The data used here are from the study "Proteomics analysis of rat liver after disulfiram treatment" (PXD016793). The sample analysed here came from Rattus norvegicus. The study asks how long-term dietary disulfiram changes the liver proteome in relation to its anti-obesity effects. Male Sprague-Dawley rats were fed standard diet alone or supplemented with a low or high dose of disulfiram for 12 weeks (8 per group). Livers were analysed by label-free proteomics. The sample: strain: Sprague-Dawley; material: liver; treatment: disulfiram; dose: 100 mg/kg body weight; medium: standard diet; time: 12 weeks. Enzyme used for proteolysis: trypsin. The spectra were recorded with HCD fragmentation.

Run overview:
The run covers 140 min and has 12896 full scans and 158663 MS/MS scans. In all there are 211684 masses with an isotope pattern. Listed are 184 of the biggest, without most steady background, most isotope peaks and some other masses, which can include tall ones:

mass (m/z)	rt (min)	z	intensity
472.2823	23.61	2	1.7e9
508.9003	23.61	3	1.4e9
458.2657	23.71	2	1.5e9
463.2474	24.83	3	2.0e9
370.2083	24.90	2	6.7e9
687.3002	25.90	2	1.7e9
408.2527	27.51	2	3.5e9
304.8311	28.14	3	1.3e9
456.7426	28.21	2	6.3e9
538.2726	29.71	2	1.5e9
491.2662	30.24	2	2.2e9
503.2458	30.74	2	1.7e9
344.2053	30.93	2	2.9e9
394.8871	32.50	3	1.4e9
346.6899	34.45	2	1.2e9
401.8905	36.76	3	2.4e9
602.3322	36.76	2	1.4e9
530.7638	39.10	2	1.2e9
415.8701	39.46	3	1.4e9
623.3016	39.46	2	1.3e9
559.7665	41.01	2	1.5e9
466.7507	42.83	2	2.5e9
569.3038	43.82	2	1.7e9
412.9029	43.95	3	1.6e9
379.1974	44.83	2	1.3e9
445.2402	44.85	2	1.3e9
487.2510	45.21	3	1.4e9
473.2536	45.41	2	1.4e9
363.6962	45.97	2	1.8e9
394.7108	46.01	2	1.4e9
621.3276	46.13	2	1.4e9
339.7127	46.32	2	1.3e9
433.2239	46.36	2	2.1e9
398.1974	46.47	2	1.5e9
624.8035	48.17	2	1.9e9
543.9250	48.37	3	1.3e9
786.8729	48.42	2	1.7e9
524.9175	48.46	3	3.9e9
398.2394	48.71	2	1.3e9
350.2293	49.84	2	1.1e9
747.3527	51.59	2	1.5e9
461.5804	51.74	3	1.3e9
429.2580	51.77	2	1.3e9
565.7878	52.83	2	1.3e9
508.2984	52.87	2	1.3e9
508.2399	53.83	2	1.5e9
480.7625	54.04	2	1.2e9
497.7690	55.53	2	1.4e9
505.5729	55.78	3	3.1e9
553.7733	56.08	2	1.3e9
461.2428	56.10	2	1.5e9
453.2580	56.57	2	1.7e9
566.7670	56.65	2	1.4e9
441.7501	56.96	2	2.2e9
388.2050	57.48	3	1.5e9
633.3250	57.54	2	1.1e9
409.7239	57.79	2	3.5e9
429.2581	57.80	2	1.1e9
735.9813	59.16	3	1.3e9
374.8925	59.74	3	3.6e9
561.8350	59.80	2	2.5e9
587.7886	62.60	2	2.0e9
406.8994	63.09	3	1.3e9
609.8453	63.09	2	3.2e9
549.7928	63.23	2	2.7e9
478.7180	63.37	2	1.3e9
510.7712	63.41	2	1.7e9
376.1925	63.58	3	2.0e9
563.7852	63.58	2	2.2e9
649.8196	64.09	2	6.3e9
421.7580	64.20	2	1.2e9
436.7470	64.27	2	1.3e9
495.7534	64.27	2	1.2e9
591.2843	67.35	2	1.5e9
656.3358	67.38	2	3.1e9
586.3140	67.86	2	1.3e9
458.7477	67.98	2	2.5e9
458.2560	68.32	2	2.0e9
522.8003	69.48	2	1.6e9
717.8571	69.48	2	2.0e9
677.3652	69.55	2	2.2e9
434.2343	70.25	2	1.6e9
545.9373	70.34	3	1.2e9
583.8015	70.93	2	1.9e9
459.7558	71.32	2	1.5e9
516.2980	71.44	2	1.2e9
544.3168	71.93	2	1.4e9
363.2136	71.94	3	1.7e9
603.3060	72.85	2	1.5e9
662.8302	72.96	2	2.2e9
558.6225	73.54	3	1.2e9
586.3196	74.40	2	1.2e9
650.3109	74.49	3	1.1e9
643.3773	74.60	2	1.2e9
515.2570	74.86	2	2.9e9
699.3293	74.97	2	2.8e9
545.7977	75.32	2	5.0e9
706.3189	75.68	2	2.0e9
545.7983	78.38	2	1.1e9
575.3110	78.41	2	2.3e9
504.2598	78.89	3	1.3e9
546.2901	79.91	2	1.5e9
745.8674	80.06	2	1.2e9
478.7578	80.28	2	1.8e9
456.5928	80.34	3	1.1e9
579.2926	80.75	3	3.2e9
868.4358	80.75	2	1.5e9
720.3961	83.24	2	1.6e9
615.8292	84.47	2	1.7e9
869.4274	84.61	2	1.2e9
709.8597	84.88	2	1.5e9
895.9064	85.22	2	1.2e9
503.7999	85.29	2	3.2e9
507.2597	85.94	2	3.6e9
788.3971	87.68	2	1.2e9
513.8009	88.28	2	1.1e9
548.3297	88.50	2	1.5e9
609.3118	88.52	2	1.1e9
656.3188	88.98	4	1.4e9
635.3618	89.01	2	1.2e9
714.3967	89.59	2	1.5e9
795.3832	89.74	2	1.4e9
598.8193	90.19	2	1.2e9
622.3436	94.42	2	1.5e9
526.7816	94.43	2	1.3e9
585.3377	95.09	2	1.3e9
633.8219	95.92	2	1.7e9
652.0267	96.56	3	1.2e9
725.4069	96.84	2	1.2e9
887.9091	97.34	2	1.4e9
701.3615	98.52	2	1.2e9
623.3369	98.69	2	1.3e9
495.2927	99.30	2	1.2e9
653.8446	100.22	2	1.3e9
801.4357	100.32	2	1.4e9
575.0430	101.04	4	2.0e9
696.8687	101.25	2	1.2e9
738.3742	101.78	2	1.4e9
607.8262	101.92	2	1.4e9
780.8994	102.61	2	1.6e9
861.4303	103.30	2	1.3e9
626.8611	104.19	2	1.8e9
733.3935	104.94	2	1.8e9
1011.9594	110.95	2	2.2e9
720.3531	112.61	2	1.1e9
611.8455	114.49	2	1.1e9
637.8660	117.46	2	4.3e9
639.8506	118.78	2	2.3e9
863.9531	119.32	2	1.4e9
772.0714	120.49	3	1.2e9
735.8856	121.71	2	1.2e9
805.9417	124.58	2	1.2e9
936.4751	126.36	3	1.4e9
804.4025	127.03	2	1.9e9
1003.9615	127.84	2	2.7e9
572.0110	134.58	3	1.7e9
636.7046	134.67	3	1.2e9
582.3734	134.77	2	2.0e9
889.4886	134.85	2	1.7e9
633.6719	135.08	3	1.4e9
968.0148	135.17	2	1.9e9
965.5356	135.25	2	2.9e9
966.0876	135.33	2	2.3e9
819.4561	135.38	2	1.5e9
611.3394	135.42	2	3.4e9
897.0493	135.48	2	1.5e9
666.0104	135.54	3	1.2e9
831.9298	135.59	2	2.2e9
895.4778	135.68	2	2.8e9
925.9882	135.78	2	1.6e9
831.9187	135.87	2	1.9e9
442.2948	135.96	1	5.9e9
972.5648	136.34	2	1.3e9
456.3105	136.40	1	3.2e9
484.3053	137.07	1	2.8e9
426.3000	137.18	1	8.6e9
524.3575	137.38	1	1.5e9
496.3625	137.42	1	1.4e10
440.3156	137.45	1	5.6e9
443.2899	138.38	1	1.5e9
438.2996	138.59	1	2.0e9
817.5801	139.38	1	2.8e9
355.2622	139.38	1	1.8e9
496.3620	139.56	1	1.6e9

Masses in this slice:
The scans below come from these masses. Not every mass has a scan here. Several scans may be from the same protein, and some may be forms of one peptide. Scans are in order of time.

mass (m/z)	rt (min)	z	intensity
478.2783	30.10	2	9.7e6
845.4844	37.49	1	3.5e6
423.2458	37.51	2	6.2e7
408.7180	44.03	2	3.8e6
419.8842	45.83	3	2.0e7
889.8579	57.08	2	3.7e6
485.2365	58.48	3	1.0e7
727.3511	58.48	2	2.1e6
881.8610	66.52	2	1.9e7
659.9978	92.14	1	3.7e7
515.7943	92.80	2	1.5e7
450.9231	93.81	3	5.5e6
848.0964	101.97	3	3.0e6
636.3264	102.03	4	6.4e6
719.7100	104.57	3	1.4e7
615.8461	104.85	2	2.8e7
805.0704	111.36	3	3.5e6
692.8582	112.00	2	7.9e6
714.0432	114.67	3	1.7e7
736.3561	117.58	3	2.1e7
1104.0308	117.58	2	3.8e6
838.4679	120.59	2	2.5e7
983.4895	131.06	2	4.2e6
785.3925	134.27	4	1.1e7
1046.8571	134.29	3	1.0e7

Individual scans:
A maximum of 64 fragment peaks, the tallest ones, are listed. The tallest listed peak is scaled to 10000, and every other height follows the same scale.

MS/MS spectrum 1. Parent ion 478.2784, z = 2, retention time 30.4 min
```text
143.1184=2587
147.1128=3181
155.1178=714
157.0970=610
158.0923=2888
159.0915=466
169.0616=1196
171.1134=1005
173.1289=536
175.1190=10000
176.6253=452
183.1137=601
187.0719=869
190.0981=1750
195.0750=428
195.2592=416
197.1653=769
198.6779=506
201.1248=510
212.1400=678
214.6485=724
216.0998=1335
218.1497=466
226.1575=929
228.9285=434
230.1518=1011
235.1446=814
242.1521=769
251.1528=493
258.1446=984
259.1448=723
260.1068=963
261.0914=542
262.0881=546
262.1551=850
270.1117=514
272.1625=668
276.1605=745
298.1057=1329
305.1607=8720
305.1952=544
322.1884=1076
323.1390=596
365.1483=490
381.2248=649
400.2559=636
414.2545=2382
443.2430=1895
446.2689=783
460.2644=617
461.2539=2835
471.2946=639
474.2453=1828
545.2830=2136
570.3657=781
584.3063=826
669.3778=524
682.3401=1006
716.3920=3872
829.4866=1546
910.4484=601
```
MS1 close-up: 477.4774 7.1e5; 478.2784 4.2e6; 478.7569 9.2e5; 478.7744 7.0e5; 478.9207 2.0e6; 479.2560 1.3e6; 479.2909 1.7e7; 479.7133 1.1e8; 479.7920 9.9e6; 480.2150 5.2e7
Rank 1: no peptide assigned

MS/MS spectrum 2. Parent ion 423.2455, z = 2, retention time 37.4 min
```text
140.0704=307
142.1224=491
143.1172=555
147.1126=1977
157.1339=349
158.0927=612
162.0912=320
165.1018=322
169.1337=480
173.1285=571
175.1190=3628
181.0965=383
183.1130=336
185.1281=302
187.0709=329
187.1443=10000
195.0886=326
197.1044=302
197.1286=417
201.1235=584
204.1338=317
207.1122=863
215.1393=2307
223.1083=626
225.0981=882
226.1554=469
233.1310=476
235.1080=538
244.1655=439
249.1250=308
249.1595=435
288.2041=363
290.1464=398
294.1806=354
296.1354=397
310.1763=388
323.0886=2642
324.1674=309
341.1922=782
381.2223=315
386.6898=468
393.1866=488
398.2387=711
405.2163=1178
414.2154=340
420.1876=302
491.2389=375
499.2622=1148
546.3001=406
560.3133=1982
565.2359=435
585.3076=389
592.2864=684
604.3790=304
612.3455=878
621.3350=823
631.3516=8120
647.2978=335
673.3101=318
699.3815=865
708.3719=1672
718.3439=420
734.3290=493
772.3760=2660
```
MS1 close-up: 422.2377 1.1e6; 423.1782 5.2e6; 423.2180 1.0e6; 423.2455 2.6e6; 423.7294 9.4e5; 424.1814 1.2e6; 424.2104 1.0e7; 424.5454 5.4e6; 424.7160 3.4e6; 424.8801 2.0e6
Rank 1: TLAGSQIR 0.85
Fragment matches:
157.1339  internal-LA-CO
158.0927  y1-NH3
175.1190  y1
185.1281  internal-LA
187.1443  a2
197.1286  b2-H2O
215.1393  b2
288.2041  y2
560.3133  y5
631.3516  y6

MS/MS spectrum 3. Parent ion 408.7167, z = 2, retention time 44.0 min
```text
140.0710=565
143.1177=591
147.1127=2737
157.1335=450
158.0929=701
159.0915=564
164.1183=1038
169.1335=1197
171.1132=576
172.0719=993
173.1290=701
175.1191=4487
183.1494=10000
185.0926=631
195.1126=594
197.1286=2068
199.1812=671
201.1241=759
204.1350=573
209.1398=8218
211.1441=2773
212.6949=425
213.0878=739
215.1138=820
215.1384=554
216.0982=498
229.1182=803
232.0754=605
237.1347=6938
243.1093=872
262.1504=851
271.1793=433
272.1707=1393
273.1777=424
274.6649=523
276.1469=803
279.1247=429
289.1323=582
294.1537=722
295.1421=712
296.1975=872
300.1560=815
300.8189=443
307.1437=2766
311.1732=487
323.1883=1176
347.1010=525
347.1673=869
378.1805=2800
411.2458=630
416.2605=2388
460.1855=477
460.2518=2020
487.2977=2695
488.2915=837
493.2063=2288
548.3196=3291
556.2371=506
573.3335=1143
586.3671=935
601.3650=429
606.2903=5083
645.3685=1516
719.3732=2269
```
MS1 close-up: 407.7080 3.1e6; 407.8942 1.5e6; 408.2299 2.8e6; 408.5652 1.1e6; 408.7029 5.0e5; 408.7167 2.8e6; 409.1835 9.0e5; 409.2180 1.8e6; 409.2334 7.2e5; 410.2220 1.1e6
Rank 1: PIIDAC[Carbamidomethyl]K 0.99
Fragment matches:
147.1127  y1
183.1494  a2
211.1441  b2
289.1323  y2-H2O
300.1560  internal-IDA
307.1437  y2
347.1010  internal-DAC[Carbamidomethyl]
378.1805  y3
460.1855  internal-IDAC[Carbamidomethyl]
493.2063  y4
606.2903  y5
719.3732  y6

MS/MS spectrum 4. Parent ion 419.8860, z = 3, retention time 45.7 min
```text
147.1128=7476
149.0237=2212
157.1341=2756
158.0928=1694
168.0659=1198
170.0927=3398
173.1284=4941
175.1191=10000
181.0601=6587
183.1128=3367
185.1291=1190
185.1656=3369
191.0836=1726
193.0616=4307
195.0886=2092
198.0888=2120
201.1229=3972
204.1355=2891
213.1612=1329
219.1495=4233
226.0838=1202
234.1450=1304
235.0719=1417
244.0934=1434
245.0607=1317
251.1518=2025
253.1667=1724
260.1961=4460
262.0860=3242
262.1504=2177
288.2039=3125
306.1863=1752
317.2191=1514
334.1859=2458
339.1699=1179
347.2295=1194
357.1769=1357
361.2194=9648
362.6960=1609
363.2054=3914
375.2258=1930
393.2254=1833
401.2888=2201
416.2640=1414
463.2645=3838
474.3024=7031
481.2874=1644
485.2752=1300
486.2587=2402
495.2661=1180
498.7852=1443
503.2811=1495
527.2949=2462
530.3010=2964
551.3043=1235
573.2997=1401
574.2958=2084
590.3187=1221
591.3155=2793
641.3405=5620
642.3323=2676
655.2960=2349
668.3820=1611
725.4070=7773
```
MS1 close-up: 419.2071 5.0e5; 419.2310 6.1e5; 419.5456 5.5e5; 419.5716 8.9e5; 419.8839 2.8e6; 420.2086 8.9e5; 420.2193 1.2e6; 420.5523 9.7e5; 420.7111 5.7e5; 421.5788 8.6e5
Rank 1: NM[Oxidation]ASLGGHIVSR 0.95
Fragment matches:
158.0928  y1-NH3
175.1191  y1
198.0888  b2-CH4SO
245.0607  b2-NH3
262.0860  b2
262.1504  y2
306.1863  y5 2+
361.2194  y3
363.2054  y7 2+
463.2645  y9 2+
474.3024  y4
498.7852  y10 2+
668.3820  y6
725.4070  y7

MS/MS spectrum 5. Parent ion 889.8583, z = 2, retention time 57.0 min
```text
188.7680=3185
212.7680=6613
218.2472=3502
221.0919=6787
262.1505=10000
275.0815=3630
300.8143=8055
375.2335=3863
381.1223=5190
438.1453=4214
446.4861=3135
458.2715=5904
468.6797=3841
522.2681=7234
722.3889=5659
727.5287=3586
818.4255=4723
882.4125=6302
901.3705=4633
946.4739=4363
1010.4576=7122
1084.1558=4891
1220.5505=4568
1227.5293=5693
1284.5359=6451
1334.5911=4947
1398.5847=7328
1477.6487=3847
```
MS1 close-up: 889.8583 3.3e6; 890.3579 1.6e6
Rank 1: YGC[Carbamidomethyl]GGGGC[Carbamidomethyl]GAC[Carbamidomethyl]TVM[Oxidation]ISR 0.99
Fragment matches:
221.0919  b2
262.1505  y2
275.0815  internal-GC[Carbamidomethyl]G
375.2335  y3
381.1223  b3
438.1453  b4
458.2715  y4-CH4SO
522.2681  y4
722.3889  y6
882.4125  y7
946.4739  y9-CH4SO
1010.4576  y9
1220.5505  y12-CH4SO
1227.5293  y11
1284.5359  y12
1334.5911  y14-CH4SO
1398.5847  y14

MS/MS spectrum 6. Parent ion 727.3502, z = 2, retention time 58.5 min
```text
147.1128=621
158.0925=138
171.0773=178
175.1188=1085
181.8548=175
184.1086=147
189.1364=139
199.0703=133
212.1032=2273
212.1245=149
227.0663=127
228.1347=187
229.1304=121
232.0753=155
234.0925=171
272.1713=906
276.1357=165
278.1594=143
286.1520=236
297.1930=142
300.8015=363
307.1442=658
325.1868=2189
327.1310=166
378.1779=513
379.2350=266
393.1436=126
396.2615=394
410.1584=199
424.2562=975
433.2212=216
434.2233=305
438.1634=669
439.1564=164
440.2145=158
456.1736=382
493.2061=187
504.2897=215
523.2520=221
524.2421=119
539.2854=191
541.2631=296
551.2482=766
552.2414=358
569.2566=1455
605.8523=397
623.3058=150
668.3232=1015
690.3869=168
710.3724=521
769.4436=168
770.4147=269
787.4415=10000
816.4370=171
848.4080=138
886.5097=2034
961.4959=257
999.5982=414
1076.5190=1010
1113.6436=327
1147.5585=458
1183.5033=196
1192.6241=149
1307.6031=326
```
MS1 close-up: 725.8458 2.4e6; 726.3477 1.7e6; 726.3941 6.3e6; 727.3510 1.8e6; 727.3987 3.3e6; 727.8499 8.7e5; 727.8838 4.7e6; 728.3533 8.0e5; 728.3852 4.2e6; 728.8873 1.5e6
Against scan 3, this peptide measures about 637.27 Da heavier. Recurring here: that scan's y1, y2, y3 and y4. Shifted by that mass: scan 3's b2 to 848.4080 (b7 here).
Rank 1: C[Carbamidomethyl]TGYRPIIDAC[Carbamidomethyl]K 0.90
Fragment matches:
147.1128  y1
234.0925  a2
307.1442  y2
378.1779  y3
493.2061  y4
816.4370  y7
848.4080  b7
961.4959  b8
1076.5190  b9
1147.5585  b10
1192.6241  y10
1307.6031  b11

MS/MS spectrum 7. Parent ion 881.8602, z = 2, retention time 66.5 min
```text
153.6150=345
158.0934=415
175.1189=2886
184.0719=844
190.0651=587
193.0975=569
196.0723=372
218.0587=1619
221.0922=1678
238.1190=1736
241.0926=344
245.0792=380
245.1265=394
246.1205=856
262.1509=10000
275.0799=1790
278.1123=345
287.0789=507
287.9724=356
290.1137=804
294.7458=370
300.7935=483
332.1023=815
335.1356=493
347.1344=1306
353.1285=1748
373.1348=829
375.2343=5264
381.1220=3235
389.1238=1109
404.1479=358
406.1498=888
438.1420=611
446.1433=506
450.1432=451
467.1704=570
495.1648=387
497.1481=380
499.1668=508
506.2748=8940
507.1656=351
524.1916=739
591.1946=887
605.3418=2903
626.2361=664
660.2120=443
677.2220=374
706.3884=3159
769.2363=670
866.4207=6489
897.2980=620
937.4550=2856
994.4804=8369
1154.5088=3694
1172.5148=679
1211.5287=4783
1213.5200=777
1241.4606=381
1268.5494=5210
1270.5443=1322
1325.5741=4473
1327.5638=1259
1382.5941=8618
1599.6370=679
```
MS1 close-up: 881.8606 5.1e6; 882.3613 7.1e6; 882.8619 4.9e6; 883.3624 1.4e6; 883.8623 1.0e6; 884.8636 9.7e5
Compared with scan 5, the neutral mass is about 16.00 Da lighter. Recurring here: that scan's b2, b3, b4, y2 and y3. Shifted by that mass: scan 5's y4 to 506.2748, y6 to 706.3884, y7 to 866.4207, y9 to 994.4804, y11 to 1211.5287.
Rank 1: YGC[Carbamidomethyl]GGGGC[Carbamidomethyl]GAC[Carbamidomethyl]TVMISR 0.99
Fragment matches:
158.0934  y1-NH3
175.1189  y1
190.0651  internal-GC[Carbamidomethyl]-CO
193.0975  a2
218.0587  internal-GC[Carbamidomethyl]
221.0922  b2
245.1265  y2-NH3
262.1509  y2
275.0799  internal-GC[Carbamidomethyl]G
332.1023  internal-GC[Carbamidomethyl]GG
353.1285  a3
375.2343  y3
381.1220  b3
438.1420  b4
467.1704  a5
495.1648  b5
506.2748  y4
591.1946  b7-H2O
605.3418  y5
706.3884  y6
769.2363  b8
866.4207  y7
897.2980  b10
937.4550  y8
994.4804  y9
1154.5088  y10
1211.5287  y11
1268.5494  y12
1325.5741  y13
1382.5941  y14
1599.6370  y16

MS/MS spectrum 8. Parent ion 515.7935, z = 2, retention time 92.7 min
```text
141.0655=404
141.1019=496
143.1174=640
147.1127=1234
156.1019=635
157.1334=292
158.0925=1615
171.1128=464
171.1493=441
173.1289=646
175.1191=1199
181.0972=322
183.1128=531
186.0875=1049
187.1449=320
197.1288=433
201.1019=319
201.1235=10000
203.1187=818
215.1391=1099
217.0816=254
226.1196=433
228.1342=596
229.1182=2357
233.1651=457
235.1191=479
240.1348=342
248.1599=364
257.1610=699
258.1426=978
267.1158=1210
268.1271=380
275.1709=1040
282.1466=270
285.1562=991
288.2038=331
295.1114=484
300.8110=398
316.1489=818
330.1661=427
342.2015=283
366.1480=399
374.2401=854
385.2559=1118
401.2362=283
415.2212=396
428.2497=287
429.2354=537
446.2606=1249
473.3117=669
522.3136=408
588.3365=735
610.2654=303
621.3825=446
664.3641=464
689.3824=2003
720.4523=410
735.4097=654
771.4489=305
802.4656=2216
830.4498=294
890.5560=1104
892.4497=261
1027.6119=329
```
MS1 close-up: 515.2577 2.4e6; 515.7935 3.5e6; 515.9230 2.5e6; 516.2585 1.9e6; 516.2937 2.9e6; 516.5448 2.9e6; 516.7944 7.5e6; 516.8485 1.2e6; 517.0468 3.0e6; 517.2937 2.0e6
Rank 1: DILTDVVQK 0.99
Fragment matches:
147.1127  y1
187.1449  internal-LT-CO
197.1288  internal-LT-H2O
201.1235  a2
215.1391  internal-LT
217.0816  internal-TD
228.1342  internal-VQ
229.1182  b2
257.1610  y2-H2O
258.1426  y2-NH3
275.1709  y2
316.1489  internal-TDV
330.1661  internal-LTD
342.2015  b3
374.2401  y3
415.2212  internal-TDVV
429.2354  internal-LTDV
473.3117  y4
588.3365  y5
689.3824  y6
802.4656  y7
Probable co-eluting peptide: NAVVQGLEQPHGLVVHPLR (4+, m/z 516.54): y1 175.1191, b2 186.0875, b3 285.1562, y2 288.2038, y3 385.2559, y4 522.3136, y5 621.3825, y6 720.4523, y8 890.5560, y9 1027.6119

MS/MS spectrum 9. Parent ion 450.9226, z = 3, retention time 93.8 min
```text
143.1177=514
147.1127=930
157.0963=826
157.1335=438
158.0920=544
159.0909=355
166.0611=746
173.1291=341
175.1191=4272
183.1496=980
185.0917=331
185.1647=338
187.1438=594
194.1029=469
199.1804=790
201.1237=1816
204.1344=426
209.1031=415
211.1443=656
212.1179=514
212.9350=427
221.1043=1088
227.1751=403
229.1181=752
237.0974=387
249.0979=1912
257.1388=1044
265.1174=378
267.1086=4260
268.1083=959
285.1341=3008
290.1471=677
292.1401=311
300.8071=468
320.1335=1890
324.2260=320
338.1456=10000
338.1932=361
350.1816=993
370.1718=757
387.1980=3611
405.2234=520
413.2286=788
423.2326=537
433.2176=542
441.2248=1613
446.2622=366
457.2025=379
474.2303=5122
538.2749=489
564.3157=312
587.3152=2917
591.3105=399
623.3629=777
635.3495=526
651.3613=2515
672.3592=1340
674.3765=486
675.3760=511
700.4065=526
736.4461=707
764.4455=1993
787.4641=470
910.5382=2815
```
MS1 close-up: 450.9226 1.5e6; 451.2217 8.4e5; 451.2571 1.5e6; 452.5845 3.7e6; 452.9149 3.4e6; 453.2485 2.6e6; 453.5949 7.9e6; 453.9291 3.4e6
Rank 1: GVFHPIIISPDR 0.99
Fragment matches:
157.0963  b2
158.0920  y1-NH3
175.1191  y1
194.1029  y3 2+
290.1471  y2
324.2260  internal-PII
370.1718  y3-NH3
387.1980  y3
413.2286  a4
441.2248  b4
457.2025  y4-NH3
474.2303  y4
538.2749  b5
587.3152  y5
623.3629  a6
651.3613  b6
736.4461  a7
764.4455  b7
910.5382  y8

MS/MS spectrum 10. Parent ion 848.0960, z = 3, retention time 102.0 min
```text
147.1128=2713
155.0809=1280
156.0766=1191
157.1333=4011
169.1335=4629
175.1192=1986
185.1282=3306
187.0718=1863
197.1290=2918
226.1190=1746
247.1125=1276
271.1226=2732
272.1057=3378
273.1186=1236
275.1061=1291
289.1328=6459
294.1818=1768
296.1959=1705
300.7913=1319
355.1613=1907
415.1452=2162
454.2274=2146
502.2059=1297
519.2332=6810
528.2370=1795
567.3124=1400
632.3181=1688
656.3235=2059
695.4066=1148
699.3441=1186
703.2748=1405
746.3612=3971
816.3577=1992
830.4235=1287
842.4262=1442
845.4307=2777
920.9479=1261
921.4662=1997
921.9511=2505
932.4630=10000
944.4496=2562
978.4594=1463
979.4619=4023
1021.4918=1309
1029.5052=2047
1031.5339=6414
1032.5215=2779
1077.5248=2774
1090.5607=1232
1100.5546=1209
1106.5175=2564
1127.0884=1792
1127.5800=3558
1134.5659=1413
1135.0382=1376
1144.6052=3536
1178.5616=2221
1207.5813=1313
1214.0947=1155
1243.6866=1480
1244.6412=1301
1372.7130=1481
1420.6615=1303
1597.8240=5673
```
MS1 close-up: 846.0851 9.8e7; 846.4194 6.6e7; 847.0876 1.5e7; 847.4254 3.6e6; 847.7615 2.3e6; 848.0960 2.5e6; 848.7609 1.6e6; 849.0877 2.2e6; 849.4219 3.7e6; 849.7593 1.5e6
Rank 1: KC[Carbamidomethyl]PDSDLKPQEVLVSVNIPC[Carbamidomethyl]SR with an M+1 precursor 0.98
Fragment matches:
175.1192  y1
226.1190  internal-PQ
271.1226  b2-H2O
272.1057  b2-NH3
289.1328  b2
355.1613  internal-PQE
415.1452  internal-PDSD
454.2274  internal-PQEV
502.2059  y4-NH3
519.2332  y4
567.3124  internal-PQEVL
632.3181  y5
656.3235  internal-PDSDLK
699.3441  b12 2+
703.2748  b6
746.3612  y6
816.3577  b7
845.4307  y7
932.4630  y8
944.4496  b8
1031.5339  y9
1127.0884  y20 2+
1127.5800  y10-NH3
1144.6052  y10
1243.6866  y11
1372.7130  y12
1597.8240  y14

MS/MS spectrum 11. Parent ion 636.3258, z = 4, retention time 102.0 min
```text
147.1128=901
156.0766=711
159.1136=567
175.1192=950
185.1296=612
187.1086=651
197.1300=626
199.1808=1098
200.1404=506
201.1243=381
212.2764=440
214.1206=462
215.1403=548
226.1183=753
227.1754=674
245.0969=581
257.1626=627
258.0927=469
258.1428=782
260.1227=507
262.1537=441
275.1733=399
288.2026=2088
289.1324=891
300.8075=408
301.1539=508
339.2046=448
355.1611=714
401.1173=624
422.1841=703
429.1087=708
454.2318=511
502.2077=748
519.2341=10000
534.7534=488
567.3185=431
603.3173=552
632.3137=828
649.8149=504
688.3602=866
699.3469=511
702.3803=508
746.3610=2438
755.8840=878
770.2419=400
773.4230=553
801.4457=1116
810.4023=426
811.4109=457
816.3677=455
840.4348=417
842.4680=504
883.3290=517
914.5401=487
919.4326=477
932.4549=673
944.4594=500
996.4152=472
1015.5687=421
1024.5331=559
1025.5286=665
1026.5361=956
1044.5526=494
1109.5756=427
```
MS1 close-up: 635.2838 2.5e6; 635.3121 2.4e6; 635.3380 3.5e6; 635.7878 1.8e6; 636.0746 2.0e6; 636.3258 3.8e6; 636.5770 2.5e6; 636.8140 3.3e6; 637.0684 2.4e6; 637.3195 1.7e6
Rank 1: KC[Carbamidomethyl]PDSDLKPQEVLVSVNIPC[Carbamidomethyl]SR with an M+1 precursor 0.99
Fragment matches:
159.1136  internal-VS-CO
175.1192  y1
187.1086  internal-VS
214.1206  internal-VN
226.1183  internal-PQ
258.0927  internal-C[Carbamidomethyl]P
260.1227  y4 2+
262.1537  y2
289.1324  b2
301.1539  internal-SVN
355.1611  internal-PQE
422.1841  y3
454.2318  internal-PQEV
502.2077  y4-NH3
519.2341  y4
567.3185  internal-PQEVL
632.3137  y5
649.8149  b11 2+
699.3469  b12 2+
746.3610  y6
755.8840  b13 2+
816.3677  b7
840.4348  b15-NH3 2+
932.4549  y8
944.4594  b8

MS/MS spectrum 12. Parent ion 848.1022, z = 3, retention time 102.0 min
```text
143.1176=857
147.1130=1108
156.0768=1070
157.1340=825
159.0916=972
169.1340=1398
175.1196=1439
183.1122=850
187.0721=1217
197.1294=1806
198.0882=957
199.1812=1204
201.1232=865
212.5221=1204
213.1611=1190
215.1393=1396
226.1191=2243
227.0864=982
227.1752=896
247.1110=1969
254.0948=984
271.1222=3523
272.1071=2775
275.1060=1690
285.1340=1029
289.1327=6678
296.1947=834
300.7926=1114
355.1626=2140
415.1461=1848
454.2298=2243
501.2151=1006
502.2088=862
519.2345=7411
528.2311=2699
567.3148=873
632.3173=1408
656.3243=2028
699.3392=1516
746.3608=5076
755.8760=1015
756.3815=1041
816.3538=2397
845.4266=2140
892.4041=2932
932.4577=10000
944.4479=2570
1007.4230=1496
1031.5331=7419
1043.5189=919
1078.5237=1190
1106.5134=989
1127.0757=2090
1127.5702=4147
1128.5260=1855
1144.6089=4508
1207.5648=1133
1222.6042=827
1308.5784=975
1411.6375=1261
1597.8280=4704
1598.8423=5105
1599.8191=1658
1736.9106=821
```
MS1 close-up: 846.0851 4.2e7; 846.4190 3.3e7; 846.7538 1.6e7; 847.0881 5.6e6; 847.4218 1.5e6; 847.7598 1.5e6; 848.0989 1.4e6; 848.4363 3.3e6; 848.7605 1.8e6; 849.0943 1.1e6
Rank 1: KC[Carbamidomethyl]PDSDLKPQEVLVSVNIPC[Carbamidomethyl]SR with an M+1 precursor 0.99
Fragment matches:
175.1196  y1
213.1611  internal-VL
226.1191  internal-PQ
271.1222  b2-H2O
272.1071  b2-NH3
289.1327  b2
355.1626  internal-PQE
415.1461  internal-PDSD
454.2298  internal-PQEV
501.2151  b4
502.2088  y4-NH3
519.2345  y4
528.2311  internal-PDSDL
567.3148  internal-PQEVL
632.3173  y5
656.3243  internal-PDSDLK
699.3392  b12 2+
746.3608  y6
755.8760  b13 2+
756.3815  b13 2+ 13C
816.3538  b7
845.4266  y7
932.4577  y8
944.4479  b8
1031.5331  y9
1127.0757  y20 2+
1127.5702  y10-NH3
1144.6089  y10
1597.8280  y14
1598.8423  y14 13C

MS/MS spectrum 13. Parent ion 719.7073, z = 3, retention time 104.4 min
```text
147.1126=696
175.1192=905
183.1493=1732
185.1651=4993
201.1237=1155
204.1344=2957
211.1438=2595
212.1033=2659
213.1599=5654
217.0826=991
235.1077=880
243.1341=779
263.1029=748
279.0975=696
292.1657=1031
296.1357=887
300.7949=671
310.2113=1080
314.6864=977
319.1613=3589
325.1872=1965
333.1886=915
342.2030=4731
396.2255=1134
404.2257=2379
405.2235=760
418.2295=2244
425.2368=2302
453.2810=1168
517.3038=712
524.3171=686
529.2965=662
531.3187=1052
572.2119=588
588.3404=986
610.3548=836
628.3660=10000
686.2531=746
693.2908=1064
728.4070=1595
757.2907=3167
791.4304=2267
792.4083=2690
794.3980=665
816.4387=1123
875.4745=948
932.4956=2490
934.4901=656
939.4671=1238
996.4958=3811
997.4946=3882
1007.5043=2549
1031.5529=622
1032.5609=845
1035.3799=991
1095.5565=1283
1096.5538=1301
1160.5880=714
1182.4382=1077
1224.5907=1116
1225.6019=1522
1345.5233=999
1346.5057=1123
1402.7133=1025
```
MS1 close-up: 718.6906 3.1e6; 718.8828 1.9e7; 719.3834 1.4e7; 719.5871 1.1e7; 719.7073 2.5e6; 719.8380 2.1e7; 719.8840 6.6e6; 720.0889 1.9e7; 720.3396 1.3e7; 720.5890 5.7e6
Rank 1: unknown

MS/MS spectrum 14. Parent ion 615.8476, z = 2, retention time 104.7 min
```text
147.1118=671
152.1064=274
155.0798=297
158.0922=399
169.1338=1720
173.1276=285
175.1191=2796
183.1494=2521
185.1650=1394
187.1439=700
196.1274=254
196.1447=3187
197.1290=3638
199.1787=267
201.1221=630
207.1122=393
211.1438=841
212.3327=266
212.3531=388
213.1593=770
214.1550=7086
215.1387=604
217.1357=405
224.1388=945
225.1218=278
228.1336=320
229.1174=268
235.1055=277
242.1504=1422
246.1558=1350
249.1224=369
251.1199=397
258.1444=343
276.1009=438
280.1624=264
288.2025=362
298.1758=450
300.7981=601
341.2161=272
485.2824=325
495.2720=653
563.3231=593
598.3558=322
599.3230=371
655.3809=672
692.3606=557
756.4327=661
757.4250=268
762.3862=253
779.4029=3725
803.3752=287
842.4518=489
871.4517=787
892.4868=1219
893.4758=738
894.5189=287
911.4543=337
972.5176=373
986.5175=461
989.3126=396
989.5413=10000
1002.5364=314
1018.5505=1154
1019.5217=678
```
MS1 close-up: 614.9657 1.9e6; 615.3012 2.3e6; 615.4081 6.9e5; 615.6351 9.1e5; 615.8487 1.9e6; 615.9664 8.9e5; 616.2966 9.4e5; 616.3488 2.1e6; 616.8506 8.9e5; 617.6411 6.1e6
Rank 1: QIPLSEQFLR 0.99
Fragment matches:
158.0922  y1-NH3
173.1276  internal-LS-CO
175.1191  y1
183.1494  internal-IP-CO
201.1221  internal-LS
211.1438  internal-IP
214.1550  a2
224.1388  b2-H2O
225.1218  b2-NH3
242.1504  b2
280.1624  internal-PLS-H2O
288.2025  y2
298.1758  internal-PLS
495.2720  y8 2+
563.3231  y4
692.3606  y5
762.3862  y6-NH3
779.4029  y6
892.4868  y7
972.5176  y8-NH3
989.5413  y8

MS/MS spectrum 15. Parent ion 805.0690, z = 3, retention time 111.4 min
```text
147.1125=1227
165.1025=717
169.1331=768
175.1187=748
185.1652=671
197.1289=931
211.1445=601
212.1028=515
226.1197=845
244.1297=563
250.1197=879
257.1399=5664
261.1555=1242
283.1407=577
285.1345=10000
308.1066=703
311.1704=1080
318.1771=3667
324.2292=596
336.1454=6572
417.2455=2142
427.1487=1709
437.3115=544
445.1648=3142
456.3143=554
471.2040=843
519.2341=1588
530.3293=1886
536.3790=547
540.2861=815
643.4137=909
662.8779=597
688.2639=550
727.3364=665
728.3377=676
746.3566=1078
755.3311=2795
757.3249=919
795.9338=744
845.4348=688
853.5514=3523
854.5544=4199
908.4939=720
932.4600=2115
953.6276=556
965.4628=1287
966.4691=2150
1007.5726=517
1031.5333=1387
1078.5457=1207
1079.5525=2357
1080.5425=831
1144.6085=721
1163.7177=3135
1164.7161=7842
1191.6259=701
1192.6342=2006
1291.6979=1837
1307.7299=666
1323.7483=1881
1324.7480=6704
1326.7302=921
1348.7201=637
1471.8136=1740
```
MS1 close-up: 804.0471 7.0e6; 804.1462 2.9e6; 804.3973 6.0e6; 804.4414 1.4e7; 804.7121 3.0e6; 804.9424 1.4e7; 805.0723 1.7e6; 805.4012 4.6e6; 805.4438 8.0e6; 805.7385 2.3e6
Rank 1: C[Carbamidomethyl]PDSDLKPQEVLVSVNIPC[Carbamidomethyl]SR 0.90
Fragment matches:
175.1187  y1
519.2341  y4
688.2639  b6
728.3377  y6-H2O
746.3566  y6
845.4348  y7
932.4600  y8
1031.5333  y9
1078.5457  y19 2+
1144.6085  y10

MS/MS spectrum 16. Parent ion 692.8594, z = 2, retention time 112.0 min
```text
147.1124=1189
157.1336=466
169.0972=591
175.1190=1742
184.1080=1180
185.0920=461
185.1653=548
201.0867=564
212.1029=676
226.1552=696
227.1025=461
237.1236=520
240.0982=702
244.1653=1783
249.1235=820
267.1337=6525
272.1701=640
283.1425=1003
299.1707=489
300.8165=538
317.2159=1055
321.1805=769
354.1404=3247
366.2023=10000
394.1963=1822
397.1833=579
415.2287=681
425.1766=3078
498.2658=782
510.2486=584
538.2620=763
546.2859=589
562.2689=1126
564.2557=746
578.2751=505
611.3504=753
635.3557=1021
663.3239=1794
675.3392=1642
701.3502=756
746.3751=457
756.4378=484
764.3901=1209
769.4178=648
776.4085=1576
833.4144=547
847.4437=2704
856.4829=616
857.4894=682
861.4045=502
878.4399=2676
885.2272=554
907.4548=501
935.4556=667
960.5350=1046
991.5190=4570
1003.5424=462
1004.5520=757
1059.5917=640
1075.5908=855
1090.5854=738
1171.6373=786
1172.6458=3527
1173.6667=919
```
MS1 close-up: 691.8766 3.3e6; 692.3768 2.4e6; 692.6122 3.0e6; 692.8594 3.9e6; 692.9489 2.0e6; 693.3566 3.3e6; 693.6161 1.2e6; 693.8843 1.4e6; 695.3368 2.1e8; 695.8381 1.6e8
Rank 1: [Gln->pyro-Glu]-QQNALAIVNSGMR 0.90
Fragment matches:
175.1190  y1
212.1029  a2
240.0982  b2
299.1707  internal-NAL
354.1404  b3
397.1833  a4
425.1766  b4
538.2620  b5
564.2557  y5
663.3239  y6
776.4085  y7
847.4437  y8
960.5350  y9

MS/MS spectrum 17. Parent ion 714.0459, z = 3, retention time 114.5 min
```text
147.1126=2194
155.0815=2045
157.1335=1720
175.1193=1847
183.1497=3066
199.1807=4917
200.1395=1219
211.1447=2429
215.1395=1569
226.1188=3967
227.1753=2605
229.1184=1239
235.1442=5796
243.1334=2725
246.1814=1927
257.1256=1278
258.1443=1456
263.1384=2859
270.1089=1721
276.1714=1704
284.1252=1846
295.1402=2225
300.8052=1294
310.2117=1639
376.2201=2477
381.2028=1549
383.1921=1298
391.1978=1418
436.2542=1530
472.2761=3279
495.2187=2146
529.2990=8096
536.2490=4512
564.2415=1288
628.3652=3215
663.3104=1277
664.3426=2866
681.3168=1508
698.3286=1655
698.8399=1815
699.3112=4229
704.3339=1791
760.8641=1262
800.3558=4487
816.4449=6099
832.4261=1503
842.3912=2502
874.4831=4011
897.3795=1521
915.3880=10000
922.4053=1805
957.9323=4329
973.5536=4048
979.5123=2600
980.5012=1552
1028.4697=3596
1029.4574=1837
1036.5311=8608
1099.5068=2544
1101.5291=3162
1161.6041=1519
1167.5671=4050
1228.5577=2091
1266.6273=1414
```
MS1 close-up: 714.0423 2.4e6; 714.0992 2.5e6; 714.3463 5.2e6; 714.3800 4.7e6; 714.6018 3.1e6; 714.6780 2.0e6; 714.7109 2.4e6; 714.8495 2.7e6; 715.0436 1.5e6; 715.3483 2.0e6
Rank 1: FKYPGAPIVMGYTSVGPEVK 0.99
Fragment matches:
147.1126  y1
226.1188  internal-PGA
246.1814  y2
276.1714  b2
284.1252  internal-GPE
310.2117  internal-PIV
381.2028  b7 2+
383.1921  internal-VGPE
436.2542  internal-PGAPI
472.2761  y4
529.2990  y5
628.3652  y6
664.3426  b6
816.4449  y8
874.4831  b8
973.5536  b9
979.5123  y9
1036.5311  y10
1161.6041  b11
1167.5671  y11
1266.6273  y12

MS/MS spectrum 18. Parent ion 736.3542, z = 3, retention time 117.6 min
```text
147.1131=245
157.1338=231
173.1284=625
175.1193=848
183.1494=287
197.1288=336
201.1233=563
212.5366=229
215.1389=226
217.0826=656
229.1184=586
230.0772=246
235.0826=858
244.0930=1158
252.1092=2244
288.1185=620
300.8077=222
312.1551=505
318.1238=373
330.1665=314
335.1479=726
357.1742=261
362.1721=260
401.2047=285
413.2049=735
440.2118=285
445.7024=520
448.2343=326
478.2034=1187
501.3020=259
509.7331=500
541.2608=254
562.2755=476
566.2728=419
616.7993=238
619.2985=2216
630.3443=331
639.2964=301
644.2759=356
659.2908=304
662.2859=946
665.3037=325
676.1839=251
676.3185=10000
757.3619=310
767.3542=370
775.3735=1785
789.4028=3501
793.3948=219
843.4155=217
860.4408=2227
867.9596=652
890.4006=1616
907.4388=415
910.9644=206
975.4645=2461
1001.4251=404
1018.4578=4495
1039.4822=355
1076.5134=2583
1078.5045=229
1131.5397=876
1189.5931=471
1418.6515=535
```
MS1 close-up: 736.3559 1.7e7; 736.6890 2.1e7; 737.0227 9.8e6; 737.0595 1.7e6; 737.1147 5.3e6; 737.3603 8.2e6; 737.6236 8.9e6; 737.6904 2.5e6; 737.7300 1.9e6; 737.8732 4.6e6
Rank 1: NHPEPSLDQLTDALGGNLC[Carbamidomethyl]R 0.99
Fragment matches:
173.1284  internal-SL-CO
175.1193  y1
197.1288  internal-LT-H2O
201.1233  internal-SL
215.1389  internal-LT
217.0826  internal-TD
229.1184  internal-LD
235.0826  b2-NH3
244.0930  internal-DQ
252.1092  b2
288.1185  internal-TDA
312.1551  internal-LTD-H2O
318.1238  y2-NH3
330.1665  internal-LTD
335.1479  y2
357.1742  internal-LDQ
401.2047  internal-LTDA
413.2049  internal-PSLD
445.7024  b8 2+
448.2343  y3
478.2034  b4
509.7331  b9 2+
541.2608  internal-PSLDQ
562.2755  y4
566.2728  b10 2+
616.7993  b11 2+
619.2985  y5
639.2964  internal-PEPSLD
644.2759  b6-H2O
659.2908  y6-NH3
662.2859  b6
665.3037  b12-H2O 2+
676.3185  y6
757.3619  b7-H2O
775.3735  b7
789.4028  y7
843.4155  y8-NH3
860.4408  y8
890.4006  b8
975.4645  y9
1001.4251  b9-NH3
1018.4578  b9
1076.5134  y10
1131.5397  b10
1189.5931  y11
1418.6515  b13

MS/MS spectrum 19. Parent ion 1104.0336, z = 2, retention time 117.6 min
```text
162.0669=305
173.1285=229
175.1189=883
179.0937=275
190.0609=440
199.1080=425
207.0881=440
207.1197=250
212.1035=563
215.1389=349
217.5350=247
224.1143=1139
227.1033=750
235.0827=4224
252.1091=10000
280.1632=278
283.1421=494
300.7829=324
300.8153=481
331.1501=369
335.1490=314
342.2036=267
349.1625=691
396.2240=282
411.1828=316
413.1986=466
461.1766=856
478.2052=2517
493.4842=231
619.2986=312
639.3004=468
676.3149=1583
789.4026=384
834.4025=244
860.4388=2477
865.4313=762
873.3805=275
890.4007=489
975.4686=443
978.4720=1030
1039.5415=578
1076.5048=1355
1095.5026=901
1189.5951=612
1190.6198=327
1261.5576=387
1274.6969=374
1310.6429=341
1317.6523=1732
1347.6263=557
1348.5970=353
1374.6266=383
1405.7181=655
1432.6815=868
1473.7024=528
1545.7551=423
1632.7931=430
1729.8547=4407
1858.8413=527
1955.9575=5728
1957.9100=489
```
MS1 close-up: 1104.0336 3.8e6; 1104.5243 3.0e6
The same neutral mass as scan 18, in a different charge state and at about the same time. The peaks in common include that scan's y2, y5, y6, y7, y8, y9, y10 and y11.
Rank 1: NHPEPSLDQLTDALGGNLC[Carbamidomethyl]R 0.99
Fragment matches:
175.1189  y1
199.1080  internal-PE-CO
215.1389  internal-LT
224.1143  a2
227.1033  internal-PE
235.0827  b2-NH3
252.1091  b2
331.1501  b3-H2O
335.1490  y2
349.1625  b3
461.1766  b4-NH3
478.2052  b4
619.2986  y5
639.3004  internal-PEPSLD
676.3149  y6
789.4026  y7
860.4388  y8
865.4313  y16 2+
873.3805  b8-NH3
890.4007  b8
975.4686  y9
978.4720  y18 2+
1076.5048  y10
1095.5026  p-NH3 2+
1189.5951  y11
1317.6523  y12
1347.6263  b12
1432.6815  y13
1545.7551  y14
1632.7931  y15
1729.8547  y16
1955.9575  y18

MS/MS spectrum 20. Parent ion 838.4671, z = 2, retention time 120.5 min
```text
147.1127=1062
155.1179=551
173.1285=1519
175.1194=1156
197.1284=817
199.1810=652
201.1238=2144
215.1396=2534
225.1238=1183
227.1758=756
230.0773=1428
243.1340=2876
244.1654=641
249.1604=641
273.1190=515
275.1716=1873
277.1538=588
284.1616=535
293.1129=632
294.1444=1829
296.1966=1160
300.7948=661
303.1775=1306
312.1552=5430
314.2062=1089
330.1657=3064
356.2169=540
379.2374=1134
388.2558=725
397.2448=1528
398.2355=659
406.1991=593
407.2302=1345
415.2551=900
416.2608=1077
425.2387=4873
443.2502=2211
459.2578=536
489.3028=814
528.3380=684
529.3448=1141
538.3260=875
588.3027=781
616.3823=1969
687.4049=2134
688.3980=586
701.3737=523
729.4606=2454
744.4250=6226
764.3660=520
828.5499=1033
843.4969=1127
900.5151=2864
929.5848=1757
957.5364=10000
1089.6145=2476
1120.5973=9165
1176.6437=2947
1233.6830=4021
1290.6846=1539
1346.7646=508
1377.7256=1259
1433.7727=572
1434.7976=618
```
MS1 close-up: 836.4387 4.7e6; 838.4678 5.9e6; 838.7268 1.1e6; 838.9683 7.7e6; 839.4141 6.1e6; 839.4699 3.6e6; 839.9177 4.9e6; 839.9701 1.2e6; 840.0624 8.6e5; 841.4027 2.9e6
Rank 1: ELSILYGGVGPTTIGAK 0.99
Fragment matches:
147.1127  y1
199.1810  internal-IL-CO
201.1238  y2-NH3
215.1396  a2
225.1238  b2-H2O
227.1758  internal-IL
243.1340  b2
249.1604  internal-LY-CO
275.1716  y3
277.1538  internal-LY
296.1966  internal-LSI-H2O
312.1552  b3-H2O
314.2062  internal-LSI
330.1657  b3
388.2558  y4
415.2551  a4
425.2387  b4-H2O
443.2502  b4
489.3028  y5
538.3260  b5-H2O
687.4049  y7
744.4250  y8
843.4969  y9
900.5151  y10
957.5364  y11
1120.5973  y12
1233.6830  y13
1346.7646  y14

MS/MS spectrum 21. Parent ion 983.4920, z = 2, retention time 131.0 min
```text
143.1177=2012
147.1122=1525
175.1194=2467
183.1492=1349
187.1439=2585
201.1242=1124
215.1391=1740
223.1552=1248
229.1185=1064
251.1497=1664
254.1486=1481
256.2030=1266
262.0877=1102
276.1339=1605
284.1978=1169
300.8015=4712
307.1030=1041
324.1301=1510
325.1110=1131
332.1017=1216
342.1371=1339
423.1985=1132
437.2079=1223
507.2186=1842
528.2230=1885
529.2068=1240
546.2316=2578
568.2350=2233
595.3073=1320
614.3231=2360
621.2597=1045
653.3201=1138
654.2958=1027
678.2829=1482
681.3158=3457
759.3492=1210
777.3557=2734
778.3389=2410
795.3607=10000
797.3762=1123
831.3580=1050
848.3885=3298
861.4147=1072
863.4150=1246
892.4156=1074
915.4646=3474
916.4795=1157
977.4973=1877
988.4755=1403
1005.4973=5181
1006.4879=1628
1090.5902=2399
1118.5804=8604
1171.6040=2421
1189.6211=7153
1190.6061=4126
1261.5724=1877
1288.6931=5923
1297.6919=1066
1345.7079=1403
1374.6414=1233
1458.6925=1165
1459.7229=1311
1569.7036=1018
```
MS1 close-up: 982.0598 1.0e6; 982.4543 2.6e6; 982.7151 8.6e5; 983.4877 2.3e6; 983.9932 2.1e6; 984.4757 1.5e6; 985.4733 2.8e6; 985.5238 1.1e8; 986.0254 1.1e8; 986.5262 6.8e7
Rank 1: HLDSDLNPLLAVGNC[Carbamidomethyl]TLN 0.99
Fragment matches:
187.1439  internal-TL-CO
215.1391  internal-TL
223.1552  a2
229.1185  y2-NH3
251.1497  b2
284.1978  internal-LAV
332.1017  internal-GNC[Carbamidomethyl]
507.2186  y4
568.2350  b5
595.3073  b11 2+
621.2597  y5
653.3201  a6
678.2829  y6
681.3158  b6
759.3492  y7-H2O
777.3557  y7
778.3389  b7-NH3
795.3607  b7
831.3580  y8-NH3
848.3885  y8
892.4156  b8
977.4973  a9
988.4755  b9-NH3
1005.4973  b9
1090.5902  a10
1118.5804  b10
1171.6040  y11
1189.6211  b11
1288.6931  b12
1345.7079  b13

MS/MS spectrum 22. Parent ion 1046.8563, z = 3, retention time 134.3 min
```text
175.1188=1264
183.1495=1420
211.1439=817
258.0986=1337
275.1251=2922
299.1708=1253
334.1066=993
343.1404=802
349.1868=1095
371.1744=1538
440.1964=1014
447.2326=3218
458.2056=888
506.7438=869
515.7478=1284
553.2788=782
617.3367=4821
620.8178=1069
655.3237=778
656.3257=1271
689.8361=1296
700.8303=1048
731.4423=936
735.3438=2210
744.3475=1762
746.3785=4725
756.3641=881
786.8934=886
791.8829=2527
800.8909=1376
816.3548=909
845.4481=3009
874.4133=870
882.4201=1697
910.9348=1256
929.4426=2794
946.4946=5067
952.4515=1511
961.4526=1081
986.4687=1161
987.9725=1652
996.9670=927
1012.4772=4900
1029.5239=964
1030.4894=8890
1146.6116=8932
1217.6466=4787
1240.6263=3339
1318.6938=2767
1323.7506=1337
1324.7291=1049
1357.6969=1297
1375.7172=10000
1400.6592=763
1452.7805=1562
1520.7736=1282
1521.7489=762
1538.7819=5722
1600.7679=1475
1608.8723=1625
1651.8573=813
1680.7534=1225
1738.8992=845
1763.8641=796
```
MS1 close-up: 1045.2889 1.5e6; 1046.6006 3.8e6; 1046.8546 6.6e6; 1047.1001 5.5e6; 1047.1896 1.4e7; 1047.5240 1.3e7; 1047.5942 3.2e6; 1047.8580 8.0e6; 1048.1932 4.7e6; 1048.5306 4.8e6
Rank 1: HHPVNAC[Carbamidomethyl]LTPIC[Carbamidomethyl]SLYGTAVTTVEGIGNTR 0.99
Fragment matches:
175.1188  y1
183.1495  internal-PI-CO
211.1439  internal-PI
275.1251  b2
371.1744  internal-PIC[Carbamidomethyl]
447.2326  y4
458.2056  internal-PIC[Carbamidomethyl]S
506.7438  b9-H2O 2+
515.7478  b9 2+
617.3367  y6
620.8178  b11 2+
655.3237  internal-PVNAC[Carbamidomethyl]L
656.3257  b6
700.8303  b12 2+
735.3438  b13-H2O 2+
744.3475  b13 2+
746.3785  y7
791.8829  b14-H2O 2+
800.8909  b14 2+
816.3548  b7
845.4481  y8
882.4201  b15 2+
910.9348  b16 2+
929.4426  b8
946.4946  y9
952.4515  b17-H2O 2+
961.4526  b17 2+
987.9725  b18-H2O 2+
996.9670  b18 2+
1012.4772  b9-H2O
1029.5239  y10-H2O
1030.4894  b9
1146.6116  y11
1217.6466  y12
1240.6263  b11
1318.6938  y13
1357.6969  y14-H2O
1375.7172  y14
1400.6592  b12
1520.7736  y15-H2O
1521.7489  y15-NH3
1538.7819  y15
1600.7679  b14
1651.8573  y16
1738.8992  y17

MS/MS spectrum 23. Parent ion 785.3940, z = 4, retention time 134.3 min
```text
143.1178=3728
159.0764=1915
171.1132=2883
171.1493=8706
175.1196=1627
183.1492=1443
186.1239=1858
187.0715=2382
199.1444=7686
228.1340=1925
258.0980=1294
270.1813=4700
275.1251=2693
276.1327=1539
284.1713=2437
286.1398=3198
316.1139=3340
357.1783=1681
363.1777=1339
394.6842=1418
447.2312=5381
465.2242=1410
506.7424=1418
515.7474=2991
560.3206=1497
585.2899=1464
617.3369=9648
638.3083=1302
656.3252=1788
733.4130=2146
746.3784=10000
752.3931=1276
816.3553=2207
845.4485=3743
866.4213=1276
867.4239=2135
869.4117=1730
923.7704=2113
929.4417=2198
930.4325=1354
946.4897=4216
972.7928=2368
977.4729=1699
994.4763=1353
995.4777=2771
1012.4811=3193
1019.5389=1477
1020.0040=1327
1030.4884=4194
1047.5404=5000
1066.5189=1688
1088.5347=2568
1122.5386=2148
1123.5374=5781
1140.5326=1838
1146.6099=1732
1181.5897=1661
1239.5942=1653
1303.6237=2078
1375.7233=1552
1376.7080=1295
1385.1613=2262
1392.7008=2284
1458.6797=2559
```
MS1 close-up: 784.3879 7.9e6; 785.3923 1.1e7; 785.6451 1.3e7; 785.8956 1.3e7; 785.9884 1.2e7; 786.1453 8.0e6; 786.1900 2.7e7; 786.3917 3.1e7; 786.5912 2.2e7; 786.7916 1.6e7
The same neutral mass as scan 22, in a different charge state and at about the same time. Recurring here: scan 22's y1, y4, y6, y7, y8, y9, y11 and y14.
Rank 1: HHPVNAC[Carbamidomethyl]LTPIC[Carbamidomethyl]SLYGTAVTTVEGIGNTR 0.99
Fragment matches:
143.1178  internal-AV-CO
159.0764  internal-GT
171.1132  internal-AV
175.1196  y1
187.0715  internal-EG
228.1340  internal-GIG
275.1251  b2
286.1398  internal-VEG
357.1783  internal-EGIG
447.2312  y4
465.2242  b8 2+
506.7424  b9-H2O 2+
515.7474  b9 2+
560.3206  y5
585.2899  b5
617.3369  y6
656.3252  b6
746.3784  y7
816.3553  b7
845.4485  y8
929.4417  b8
946.4897  y9
1012.4811  b9-H2O
1030.4884  b9
1047.5404  y10
1146.6099  y11
1375.7233  y14

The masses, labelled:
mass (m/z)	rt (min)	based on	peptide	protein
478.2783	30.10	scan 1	unassigned	-
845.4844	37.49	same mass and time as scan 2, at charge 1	TLAGSQIR	Aox1
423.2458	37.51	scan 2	TLAGSQIR	Aox1
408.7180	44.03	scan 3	PIIDAC[Carbamidomethyl]K	Aox1
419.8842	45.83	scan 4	NM[Oxidation]ASLGGHIVSR	Aox1
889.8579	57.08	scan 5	YGC[Carbamidomethyl]GGGGC[Carbamidomethyl]GAC[Carbamidomethyl]TVM[Oxidation]ISR	Aox1
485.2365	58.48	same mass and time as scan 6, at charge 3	C[Carbamidomethyl]TGYRPIIDAC[Carbamidomethyl]K	Aox1
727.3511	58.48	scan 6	C[Carbamidomethyl]TGYRPIIDAC[Carbamidomethyl]K	Aox1
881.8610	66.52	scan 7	YGC[Carbamidomethyl]GGGGC[Carbamidomethyl]GAC[Carbamidomethyl]TVMISR	Aox1
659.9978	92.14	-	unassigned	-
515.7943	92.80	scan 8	DILTDVVQK	Aox1
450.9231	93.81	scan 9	GVFHPIIISPDR	Aox1
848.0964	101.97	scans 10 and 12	KC[Carbamidomethyl]PDSDLKPQEVLVSVNIPC[Carbamidomethyl]SR with an M+1 precursor	Aox1
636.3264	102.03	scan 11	KC[Carbamidomethyl]PDSDLKPQEVLVSVNIPC[Carbamidomethyl]SR with an M+1 precursor	Aox1
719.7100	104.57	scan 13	unassigned	-
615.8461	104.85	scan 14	QIPLSEQFLR	Aox1
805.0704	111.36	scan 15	C[Carbamidomethyl]PDSDLKPQEVLVSVNIPC[Carbamidomethyl]SR	Aox1
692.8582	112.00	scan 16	[Gln->pyro-Glu]-QQNALAIVNSGMR	Aox1
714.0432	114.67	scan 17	FKYPGAPIVMGYTSVGPEVK	Aox1
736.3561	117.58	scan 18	NHPEPSLDQLTDALGGNLC[Carbamidomethyl]R	Aox1
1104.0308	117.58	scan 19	NHPEPSLDQLTDALGGNLC[Carbamidomethyl]R	Aox1
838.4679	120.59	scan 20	ELSILYGGVGPTTIGAK	Aox1
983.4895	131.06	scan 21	HLDSDLNPLLAVGNC[Carbamidomethyl]TLN	Aox1
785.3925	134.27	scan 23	HHPVNAC[Carbamidomethyl]LTPIC[Carbamidomethyl]SLYGTAVTTVEGIGNTR	Aox1
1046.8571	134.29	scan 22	HHPVNAC[Carbamidomethyl]LTPIC[Carbamidomethyl]SLYGTAVTTVEGIGNTR	Aox1

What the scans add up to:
- Scans 2, 3, 4, 5, 6, 7, 8, 9, 10, 11, 12, 14, 15, 16, 17, 18, 19, 20, 21, 22 and 23: 16 peptides of Aldehyde oxidase 1 (Aox1, Q9Z0U5). These scans cover residues 41-57, 67-95, 130-161, 256-275, 278-289, 316-324, 342-379, 388-419, 433-445 and 457-473 of its 1333 residues.